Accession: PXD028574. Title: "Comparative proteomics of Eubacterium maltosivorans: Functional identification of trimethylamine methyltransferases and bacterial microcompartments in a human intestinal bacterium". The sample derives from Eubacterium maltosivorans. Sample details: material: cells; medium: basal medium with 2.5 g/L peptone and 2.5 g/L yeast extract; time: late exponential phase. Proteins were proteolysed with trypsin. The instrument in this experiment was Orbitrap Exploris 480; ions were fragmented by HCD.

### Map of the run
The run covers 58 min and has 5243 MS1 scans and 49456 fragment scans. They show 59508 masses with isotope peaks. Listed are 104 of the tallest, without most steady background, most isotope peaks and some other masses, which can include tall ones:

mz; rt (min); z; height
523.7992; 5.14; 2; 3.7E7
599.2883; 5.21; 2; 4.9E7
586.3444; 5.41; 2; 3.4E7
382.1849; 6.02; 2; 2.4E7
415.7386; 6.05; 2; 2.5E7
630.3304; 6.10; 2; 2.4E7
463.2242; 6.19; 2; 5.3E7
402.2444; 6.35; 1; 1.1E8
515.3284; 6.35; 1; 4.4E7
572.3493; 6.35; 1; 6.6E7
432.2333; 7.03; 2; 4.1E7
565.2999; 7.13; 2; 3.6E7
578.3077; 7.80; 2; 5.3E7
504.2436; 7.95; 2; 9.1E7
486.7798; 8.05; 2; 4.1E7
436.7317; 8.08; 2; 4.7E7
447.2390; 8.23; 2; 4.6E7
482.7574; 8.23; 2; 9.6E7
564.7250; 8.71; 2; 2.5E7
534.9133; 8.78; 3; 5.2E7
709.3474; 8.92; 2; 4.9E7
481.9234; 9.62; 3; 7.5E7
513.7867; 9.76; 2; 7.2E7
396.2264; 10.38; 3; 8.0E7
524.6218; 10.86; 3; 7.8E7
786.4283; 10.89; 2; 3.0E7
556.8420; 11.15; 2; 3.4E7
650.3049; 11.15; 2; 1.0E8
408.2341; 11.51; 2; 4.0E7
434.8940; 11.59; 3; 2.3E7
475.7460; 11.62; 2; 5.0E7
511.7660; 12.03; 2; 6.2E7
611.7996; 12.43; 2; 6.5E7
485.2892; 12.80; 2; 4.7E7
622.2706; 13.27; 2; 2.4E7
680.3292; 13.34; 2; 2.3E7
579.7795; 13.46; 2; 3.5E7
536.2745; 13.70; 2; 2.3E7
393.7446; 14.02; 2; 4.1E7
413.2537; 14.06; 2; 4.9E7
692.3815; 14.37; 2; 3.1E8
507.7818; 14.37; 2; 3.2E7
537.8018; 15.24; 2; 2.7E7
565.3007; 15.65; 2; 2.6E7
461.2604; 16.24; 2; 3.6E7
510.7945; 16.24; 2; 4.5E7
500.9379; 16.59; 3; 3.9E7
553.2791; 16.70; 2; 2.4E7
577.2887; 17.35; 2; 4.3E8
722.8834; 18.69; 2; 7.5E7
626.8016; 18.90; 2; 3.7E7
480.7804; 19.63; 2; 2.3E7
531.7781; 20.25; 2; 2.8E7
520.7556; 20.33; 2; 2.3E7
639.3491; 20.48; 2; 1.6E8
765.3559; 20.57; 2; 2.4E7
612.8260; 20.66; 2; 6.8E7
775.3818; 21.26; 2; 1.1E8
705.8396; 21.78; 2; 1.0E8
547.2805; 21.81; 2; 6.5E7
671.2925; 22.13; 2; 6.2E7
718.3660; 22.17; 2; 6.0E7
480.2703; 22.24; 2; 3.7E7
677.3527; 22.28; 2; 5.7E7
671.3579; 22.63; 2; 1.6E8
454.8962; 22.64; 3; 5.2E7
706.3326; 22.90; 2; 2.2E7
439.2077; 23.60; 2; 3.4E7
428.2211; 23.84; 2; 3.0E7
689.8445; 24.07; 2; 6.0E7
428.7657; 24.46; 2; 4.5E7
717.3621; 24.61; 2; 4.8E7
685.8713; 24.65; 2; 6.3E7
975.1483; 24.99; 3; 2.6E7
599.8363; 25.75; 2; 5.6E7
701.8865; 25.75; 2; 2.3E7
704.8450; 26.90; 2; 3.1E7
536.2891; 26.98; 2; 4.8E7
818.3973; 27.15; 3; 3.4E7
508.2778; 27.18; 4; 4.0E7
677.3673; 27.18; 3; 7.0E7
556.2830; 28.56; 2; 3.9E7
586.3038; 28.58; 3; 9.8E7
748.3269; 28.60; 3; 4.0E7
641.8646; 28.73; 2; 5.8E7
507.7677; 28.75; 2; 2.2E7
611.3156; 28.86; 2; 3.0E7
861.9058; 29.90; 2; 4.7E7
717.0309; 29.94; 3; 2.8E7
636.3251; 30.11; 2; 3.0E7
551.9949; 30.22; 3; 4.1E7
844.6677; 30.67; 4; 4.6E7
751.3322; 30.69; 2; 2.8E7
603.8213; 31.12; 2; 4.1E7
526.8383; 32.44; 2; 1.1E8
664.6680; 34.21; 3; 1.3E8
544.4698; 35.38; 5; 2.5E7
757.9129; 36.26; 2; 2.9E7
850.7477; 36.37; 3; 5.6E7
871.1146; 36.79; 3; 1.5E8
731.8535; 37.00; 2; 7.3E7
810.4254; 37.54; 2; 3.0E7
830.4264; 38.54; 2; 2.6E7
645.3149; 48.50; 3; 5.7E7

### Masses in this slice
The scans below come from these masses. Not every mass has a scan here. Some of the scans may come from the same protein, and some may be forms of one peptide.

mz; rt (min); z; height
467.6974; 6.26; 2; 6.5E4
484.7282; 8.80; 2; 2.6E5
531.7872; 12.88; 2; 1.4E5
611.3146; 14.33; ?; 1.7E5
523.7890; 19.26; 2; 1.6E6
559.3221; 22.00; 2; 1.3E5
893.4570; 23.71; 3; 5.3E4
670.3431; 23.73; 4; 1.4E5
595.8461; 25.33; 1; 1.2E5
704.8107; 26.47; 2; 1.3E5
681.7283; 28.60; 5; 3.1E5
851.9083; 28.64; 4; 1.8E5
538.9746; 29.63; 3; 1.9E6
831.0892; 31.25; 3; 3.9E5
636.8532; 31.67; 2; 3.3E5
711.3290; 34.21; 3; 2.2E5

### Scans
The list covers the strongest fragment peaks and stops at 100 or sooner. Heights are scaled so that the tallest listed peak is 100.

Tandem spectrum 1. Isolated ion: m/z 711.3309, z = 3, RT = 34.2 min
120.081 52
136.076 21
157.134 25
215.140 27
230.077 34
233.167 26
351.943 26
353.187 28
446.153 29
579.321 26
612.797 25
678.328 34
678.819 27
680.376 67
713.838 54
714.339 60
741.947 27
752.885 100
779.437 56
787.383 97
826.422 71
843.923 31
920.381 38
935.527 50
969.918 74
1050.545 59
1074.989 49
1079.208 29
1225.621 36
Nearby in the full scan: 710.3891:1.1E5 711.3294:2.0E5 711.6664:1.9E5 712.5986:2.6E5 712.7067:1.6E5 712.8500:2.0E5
Explained peaks: 579.321 (y4) | 680.376 (y5 +T) | 779.437 (y6 +V) | 935.527 (y8 +GV) | 1050.545 (y9 +D) | 612.797 (y10(2+) +C(+71.04)) | 678.328 (y11(2+) +M) | 713.838 (y12(2+) +A) | 787.383 (y13(2+) +F) | 843.923 (y14(2+) +L) | 230.077 (b3 +GGD) | 446.153 (b5 +DT) | 215.140 (internal-TL) | 120.081 (Imm-F) | 714.339 (y12(2+) M+1)
Suggested sequence: GGDDTLFAMC(+71.04)DGVVTFERK
Posterior probability: 90%

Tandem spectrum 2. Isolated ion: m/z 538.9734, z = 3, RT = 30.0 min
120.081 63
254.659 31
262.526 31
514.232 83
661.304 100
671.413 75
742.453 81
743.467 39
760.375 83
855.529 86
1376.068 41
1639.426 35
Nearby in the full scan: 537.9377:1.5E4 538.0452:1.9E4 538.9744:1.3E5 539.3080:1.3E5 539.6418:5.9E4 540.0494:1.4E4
Explained peaks: 671.413 (y6) | 742.453 (y7 +A) | 855.529 (y8 +L) | 514.232 (b5) | 661.304 (b6 +F) | 760.375 (b7 +V) | 120.081 (Imm-F)
Suggested sequence: RGDGQFVLAGNILVR
Posterior probability: 90%

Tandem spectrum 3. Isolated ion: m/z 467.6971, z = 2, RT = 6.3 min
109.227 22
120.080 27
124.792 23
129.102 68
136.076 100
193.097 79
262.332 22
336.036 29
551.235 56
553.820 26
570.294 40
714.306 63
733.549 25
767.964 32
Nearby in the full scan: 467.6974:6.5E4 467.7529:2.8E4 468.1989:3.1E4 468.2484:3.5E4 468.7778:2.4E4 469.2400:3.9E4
Explained peaks: 551.235 (y5) | 714.306 (y6 +Y) | 193.097 (a2) | 136.076 (Imm-Y)
Suggested sequence: GYYSDSSR
Posterior probability: 70%

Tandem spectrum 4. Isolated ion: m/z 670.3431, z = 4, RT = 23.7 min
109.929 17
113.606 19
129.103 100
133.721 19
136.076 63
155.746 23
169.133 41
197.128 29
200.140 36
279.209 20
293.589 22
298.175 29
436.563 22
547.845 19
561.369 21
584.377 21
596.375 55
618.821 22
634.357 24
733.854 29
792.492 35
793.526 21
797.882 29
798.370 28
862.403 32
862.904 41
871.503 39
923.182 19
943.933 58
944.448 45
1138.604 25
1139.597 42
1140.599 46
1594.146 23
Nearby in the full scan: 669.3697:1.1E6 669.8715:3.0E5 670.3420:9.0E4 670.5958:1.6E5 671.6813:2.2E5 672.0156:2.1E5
Explained peaks: 618.821 (y10(2+)) | 797.882 (y13(2+) +END) | 862.403 (y14(2+) +E) | 943.933 (y15(2+) +Y) | 200.140 (b2 +AK) | 596.375 (b6) | 792.492 (b8 +PV) | 129.103 (y1-H2O) | 298.175 (internal-PVT) | 136.076 (Imm-Y) | 862.904 (y14(2+) M+1)
Suggested sequence: AKPVTVPVYEENDYKIQAEDIEK
Posterior probability: 90%

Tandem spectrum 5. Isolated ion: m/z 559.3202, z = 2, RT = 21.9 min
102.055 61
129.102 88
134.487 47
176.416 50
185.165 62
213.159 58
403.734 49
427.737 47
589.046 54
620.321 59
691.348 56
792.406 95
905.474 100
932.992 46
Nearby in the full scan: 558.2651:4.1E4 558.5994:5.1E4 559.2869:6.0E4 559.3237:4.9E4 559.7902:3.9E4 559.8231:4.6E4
Explained peaks: 620.321 (y6) | 691.348 (y7 +A) | 792.406 (y8 +T) | 905.474 (y9 +I) | 213.159 (b2 +VI) | 185.165 (a2)
Suggested sequence: VIITASGGPFR
Posterior probability: 90%

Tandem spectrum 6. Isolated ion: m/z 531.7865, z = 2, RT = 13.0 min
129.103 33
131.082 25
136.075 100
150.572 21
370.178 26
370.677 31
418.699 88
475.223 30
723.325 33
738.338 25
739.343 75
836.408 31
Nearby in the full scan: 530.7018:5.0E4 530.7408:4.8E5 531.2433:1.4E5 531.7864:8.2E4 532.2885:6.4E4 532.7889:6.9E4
Explained peaks: 739.343 (y6) | 370.178 (y6(2+)) | 836.408 (y7 +P) | 418.699 (y7(2+)) | 129.103 (y1-H2O) | 136.075 (Imm-Y)
Suggested sequence: ILPPYM(+15.99)GQK
Posterior probability: 90%

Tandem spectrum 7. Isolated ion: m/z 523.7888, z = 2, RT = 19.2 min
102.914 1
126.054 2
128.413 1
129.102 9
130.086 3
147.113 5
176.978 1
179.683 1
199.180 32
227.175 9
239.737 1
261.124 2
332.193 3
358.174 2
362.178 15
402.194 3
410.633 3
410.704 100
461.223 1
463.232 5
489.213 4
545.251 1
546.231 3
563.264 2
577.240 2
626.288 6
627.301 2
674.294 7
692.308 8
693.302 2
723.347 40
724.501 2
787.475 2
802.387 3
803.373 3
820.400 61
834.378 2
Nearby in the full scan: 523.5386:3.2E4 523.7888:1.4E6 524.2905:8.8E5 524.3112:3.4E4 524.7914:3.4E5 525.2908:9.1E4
Relative to scan 6, this peptide measures about 16.00 Da lighter. Shifted by that mass, divided by the ion's charge: scan 6's y6 to 723.347, y6(2+) to 362.178, y7 to 820.400, y7(2+) to 410.704.
Explained peaks: 147.113 (y1 +K) | 332.193 (y3 +GQ) | 463.232 (y4 +M) | 626.288 (y5 +Y) | 723.347 (y6 +P) | 362.178 (y6(2+)) | 820.400 (y7 +P) | 410.704 (y7(2+)) | 227.175 (b2 +IL) | 129.102 (y1-H2O) | 130.086 (y1-NH3) | 803.373 (y7-NH3) | 402.194 (y7-NH3(2+)) | 199.180 (a2) | 261.124 (internal-PY) | 358.174 (internal-PPY) | 489.213 (internal-PPYM) | 577.240 (internal-PYMGQ) | 674.294 (internal-PPYMGQ)
Suggested sequence: ILPPYMGQK
Posterior probability: 99%

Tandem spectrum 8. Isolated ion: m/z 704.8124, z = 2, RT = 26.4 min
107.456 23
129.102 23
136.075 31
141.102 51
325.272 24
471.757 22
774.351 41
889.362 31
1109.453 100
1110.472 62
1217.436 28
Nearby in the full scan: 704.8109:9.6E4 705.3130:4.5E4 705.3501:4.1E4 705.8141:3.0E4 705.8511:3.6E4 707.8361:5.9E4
Explained peaks: 774.351 (y6) | 889.362 (y7 +D) | 1109.453 (y9 +GY) | 136.075 (Imm-Y)
Suggested sequence: IWGYDYYGDTR
Posterior probability: 90%

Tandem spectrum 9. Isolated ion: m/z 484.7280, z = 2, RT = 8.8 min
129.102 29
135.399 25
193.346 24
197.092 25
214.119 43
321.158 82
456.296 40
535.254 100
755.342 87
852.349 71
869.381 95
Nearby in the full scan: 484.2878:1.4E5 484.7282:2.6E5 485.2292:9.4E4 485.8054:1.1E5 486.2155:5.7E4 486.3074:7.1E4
Explained peaks: 321.158 (y2 +C(+71.04)K) | 535.254 (y4 +DV) | 755.342 (y6 +GY) | 869.381 (y7 +N) | 214.119 (b2 +VN) | 129.102 (y1-H2O) | 852.349 (y7-NH3) | 197.092 (b2-NH3)
Suggested sequence: VNGYDVC(+71.04)K
Posterior probability: 75%

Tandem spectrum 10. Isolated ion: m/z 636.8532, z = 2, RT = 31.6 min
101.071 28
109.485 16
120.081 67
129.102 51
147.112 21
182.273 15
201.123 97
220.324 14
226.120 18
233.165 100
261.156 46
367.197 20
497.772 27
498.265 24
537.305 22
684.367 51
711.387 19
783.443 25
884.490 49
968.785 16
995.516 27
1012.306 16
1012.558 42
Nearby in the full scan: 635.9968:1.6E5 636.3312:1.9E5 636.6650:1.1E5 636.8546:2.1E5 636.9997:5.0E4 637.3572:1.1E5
Explained peaks: 147.112 (y1 +K) | 367.197 (y3 +GY) | 537.305 (y5 +GI) | 684.367 (y6 +F) | 783.443 (y7 +V) | 884.490 (y8 +T) | 1012.558 (y9 +Q) | 261.156 (b2 +FI) | 129.102 (y1-H2O) | 995.516 (y9-NH3) | 497.772 (y9-H2O(2+)) | 498.265 (y9-NH3(2+)) | 233.165 (a2) | 201.123 (internal-TV) | 101.071 (Imm-Q) | 120.081 (Imm-F)
Suggested sequence: FIQTVFGIGYK
Posterior probability: 99%

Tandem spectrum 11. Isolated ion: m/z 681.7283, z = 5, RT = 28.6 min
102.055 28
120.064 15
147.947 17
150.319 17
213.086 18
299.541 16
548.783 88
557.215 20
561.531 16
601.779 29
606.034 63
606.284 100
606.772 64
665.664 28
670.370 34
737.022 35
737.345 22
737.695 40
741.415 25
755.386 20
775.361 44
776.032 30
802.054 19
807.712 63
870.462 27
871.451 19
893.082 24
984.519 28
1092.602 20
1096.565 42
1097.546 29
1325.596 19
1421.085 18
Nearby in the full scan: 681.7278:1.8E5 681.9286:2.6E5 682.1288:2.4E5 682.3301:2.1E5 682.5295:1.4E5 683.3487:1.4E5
Explained peaks: 755.386 (y6) | 1096.565 (y9 +PML) | 548.783 (y9(2+)) | 737.022 (y19(3+)) | 775.361 (y20(3+) +D) | 807.712 (y21(3+) +P) | 670.370 (b6) | 741.415 (b7 +A) | 870.462 (b8 +E) | 102.055 (Imm-E)
Suggested sequence: KALIEDAENPDSENDFGHNVIPMLHEEGKR
Posterior probability: 90%

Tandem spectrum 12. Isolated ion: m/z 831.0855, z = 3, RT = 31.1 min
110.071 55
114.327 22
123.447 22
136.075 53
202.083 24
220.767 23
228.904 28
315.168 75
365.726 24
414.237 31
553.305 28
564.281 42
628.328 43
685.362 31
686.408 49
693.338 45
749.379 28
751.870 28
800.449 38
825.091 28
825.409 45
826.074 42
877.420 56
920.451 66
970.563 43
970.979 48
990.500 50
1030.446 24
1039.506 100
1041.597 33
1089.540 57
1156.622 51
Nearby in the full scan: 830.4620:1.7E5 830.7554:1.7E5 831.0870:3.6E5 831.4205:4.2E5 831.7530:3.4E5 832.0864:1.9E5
Explained peaks: 877.420 (y8) | 990.500 (y9 +L) | 564.281 (y10(2+) +H) | 920.451 (y18(2+)) | 970.979 (y19(2+) +T) | 1039.506 (y20(2+) +H) | 202.083 (b2 +NS) | 315.168 (b3 +I) | 414.237 (b4 +V) | 825.091 (precursor-H2O(3+)) | 825.409 (precursor-NH3(3+)) | 110.071 (Imm-H)
Suggested sequence: NSIVHTGAVIEDGAHLENCIVGSR
Posterior probability: 90%

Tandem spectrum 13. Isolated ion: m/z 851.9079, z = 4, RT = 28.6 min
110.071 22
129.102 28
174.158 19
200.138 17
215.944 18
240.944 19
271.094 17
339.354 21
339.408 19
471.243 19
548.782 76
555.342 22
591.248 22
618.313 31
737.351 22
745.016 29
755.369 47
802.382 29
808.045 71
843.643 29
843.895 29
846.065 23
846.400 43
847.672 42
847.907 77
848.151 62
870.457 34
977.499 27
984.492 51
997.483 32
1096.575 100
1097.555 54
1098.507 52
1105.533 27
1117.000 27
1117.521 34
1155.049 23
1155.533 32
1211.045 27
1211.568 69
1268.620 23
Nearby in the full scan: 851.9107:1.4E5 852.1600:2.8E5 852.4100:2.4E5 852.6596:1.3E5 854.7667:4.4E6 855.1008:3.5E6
Same neutral mass as scan 11, in a different charge state and at about the same time. Shared peaks include that scan's b8, y6, y9 and y9(2+).
Explained peaks: 618.313 (y5) | 755.369 (y6 +H) | 1096.575 (y9 +PML) | 548.782 (y9(2+)) | 1211.045 (y21(2+)) | 200.138 (b2 +KA) | 555.342 (b5 +LIE) | 870.457 (b8 +DAE) | 984.492 (b9 +N) | 1098.507 (b20(2+)) | 1155.049 (b21(2+) +I) | 846.400 (b23(3+) +PM) | 471.243 (internal-LIED) | 110.071 (Imm-H)
Suggested sequence: KALIEDAENPDSENDFGHNVIPMLHEEGKR
Posterior probability: 90%

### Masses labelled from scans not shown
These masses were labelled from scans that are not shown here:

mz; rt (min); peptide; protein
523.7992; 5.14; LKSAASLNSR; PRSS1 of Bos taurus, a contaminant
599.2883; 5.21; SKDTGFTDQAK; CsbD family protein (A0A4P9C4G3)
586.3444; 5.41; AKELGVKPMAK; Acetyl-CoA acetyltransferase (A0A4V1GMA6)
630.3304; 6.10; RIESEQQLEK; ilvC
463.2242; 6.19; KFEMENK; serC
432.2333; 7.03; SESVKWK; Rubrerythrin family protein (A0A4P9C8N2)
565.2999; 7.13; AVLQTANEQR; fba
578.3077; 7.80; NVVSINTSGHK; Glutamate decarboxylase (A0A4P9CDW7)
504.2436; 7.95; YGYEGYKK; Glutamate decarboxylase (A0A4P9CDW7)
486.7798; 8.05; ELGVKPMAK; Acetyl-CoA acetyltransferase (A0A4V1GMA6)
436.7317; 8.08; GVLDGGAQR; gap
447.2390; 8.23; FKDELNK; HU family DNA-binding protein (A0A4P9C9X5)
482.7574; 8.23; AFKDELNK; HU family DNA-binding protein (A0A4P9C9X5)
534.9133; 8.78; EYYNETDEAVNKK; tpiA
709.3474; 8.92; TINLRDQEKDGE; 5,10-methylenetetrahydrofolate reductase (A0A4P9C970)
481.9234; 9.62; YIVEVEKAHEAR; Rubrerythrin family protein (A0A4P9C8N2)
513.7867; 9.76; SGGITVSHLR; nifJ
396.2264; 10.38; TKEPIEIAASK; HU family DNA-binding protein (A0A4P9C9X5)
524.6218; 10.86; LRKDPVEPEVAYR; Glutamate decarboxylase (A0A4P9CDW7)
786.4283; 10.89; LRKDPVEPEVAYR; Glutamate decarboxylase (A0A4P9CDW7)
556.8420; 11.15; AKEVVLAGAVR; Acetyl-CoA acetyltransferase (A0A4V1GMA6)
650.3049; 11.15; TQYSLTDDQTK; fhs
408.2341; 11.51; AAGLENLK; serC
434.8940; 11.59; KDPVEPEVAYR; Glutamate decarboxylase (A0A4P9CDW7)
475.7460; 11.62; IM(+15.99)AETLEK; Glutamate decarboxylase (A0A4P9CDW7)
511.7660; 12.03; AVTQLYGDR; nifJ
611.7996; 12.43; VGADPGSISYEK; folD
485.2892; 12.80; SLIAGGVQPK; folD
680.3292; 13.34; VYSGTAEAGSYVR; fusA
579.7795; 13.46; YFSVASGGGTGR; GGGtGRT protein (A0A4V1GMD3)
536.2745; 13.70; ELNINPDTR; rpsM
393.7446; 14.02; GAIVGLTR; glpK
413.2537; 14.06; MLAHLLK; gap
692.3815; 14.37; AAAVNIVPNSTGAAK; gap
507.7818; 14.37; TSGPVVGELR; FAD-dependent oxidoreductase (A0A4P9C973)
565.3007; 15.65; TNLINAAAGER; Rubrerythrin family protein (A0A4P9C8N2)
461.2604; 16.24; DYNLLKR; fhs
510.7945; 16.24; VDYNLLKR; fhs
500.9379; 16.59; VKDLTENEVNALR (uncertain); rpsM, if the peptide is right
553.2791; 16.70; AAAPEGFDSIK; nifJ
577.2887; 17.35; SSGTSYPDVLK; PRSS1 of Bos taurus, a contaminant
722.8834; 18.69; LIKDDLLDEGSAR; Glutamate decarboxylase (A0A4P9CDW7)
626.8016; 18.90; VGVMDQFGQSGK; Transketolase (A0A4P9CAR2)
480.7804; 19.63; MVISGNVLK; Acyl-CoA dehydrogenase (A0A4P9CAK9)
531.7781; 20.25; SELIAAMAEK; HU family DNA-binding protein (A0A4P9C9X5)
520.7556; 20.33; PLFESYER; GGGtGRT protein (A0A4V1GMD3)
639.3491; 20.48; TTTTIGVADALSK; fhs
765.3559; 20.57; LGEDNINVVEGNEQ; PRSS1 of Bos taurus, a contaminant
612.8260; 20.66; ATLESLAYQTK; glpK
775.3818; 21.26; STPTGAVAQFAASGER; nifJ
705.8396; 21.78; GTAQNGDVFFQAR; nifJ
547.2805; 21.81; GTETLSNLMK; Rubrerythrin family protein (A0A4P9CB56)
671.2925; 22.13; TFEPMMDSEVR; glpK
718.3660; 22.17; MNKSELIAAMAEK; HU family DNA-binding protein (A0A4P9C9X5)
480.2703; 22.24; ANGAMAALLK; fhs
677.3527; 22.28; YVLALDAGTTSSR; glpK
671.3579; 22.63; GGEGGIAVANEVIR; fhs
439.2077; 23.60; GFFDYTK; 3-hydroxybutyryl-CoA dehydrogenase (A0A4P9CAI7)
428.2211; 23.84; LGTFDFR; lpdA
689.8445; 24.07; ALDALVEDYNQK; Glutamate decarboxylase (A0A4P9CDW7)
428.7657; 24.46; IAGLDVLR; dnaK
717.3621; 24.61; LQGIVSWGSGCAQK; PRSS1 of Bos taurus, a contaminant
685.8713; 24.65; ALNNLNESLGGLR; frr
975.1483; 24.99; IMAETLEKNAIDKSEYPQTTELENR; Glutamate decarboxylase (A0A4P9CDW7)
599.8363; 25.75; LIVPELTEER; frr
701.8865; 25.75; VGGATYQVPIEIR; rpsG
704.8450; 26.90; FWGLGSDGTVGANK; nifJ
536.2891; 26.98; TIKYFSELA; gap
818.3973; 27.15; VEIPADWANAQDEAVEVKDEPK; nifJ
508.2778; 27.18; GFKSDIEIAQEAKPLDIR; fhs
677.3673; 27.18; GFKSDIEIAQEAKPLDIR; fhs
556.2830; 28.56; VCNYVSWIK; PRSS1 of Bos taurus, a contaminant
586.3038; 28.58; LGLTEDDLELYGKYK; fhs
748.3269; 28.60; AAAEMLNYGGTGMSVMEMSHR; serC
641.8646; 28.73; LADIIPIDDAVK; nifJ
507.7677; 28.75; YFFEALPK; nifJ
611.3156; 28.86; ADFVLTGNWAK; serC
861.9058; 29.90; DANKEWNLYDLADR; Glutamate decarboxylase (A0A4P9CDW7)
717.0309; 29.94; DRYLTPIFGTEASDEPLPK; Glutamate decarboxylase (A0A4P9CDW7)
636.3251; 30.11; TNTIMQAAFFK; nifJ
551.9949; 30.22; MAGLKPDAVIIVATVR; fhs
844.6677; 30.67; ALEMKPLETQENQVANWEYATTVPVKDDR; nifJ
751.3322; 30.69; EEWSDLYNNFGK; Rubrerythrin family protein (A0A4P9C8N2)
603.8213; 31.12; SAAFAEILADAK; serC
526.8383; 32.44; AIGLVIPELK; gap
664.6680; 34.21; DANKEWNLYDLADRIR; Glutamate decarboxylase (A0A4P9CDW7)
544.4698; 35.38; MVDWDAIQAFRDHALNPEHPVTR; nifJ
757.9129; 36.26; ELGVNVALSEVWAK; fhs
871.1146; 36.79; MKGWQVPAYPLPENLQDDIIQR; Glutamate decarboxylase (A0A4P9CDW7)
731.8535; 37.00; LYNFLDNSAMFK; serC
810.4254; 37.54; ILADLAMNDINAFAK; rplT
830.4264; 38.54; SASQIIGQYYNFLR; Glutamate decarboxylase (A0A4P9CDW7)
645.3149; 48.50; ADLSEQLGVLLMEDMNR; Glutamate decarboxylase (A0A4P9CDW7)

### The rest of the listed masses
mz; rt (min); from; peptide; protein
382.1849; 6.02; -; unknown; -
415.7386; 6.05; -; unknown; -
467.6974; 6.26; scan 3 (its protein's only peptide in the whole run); GYYSDSSR (uncertain); map, if the peptide is right (rests on one peptide)
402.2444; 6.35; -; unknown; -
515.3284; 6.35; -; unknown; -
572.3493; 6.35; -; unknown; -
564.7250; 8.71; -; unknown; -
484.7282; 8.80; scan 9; VNGYDVC(+71.04)K (uncertain); Stage 0 sporulation protein A homolog (A0A4V1GLW7), if the peptide is right
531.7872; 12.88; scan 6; ILPPYM(+15.99)GQK; glgC
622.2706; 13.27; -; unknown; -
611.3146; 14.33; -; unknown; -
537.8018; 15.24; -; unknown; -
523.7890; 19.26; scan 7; ILPPYMGQK; glgC
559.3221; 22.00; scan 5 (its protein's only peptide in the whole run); VIITASGGPFR; dxr (rests on one peptide)
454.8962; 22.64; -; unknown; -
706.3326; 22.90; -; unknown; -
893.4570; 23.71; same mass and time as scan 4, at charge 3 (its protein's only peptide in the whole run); AKPVTVPVYEENDYKIQAEDIEK; Aminotransferase (A0A4P9C9D1) (rests on one peptide)
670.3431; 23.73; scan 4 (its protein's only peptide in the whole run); AKPVTVPVYEENDYKIQAEDIEK; Aminotransferase (A0A4P9C9D1) (rests on one peptide)
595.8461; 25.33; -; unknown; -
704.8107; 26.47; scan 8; IWGYDYYGDTR; Stage 0 sporulation protein A homolog (A0A4V1GLW7)
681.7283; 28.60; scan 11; KALIEDAENPDSENDFGHNVIPMLHEEGKR; glgC
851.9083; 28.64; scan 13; KALIEDAENPDSENDFGHNVIPMLHEEGKR; glgC
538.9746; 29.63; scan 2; RGDGQFVLAGNILVR; rpmA
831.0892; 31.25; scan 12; NSIVHTGAVIEDGAHLENCIVGSR; glgC
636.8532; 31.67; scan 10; FIQTVFGIGYK; Stage 0 sporulation protein A homolog (A0A4V1GLW7)
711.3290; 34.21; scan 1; GGDDTLFAMC(+71.04)DGVVTFERK; rpmA
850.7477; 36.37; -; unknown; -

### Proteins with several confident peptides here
- Scans 1 and 2: 2 peptides of Large ribosomal subunit protein bL27 (rpmA, A0A4P9C449). These scans cover residues 33-47 and 62-80 of its 95 residues.
- Scans 6, 7, 11, 12 and 13: 3 peptides of Glucose-1-phosphate adenylyltransferase (glgC, A0A4P9C7X1). These scans cover residues 86-94, 203-232 and 326-349 of its 374 residues.
- Scans 8 and 10: 2 peptides of Stage 0 sporulation protein A homolog (CPZ25_007760, A0A4V1GLW7). These scans cover residues 184-194 and 214-224 of its 228 residues. Scan 9 may belong here too.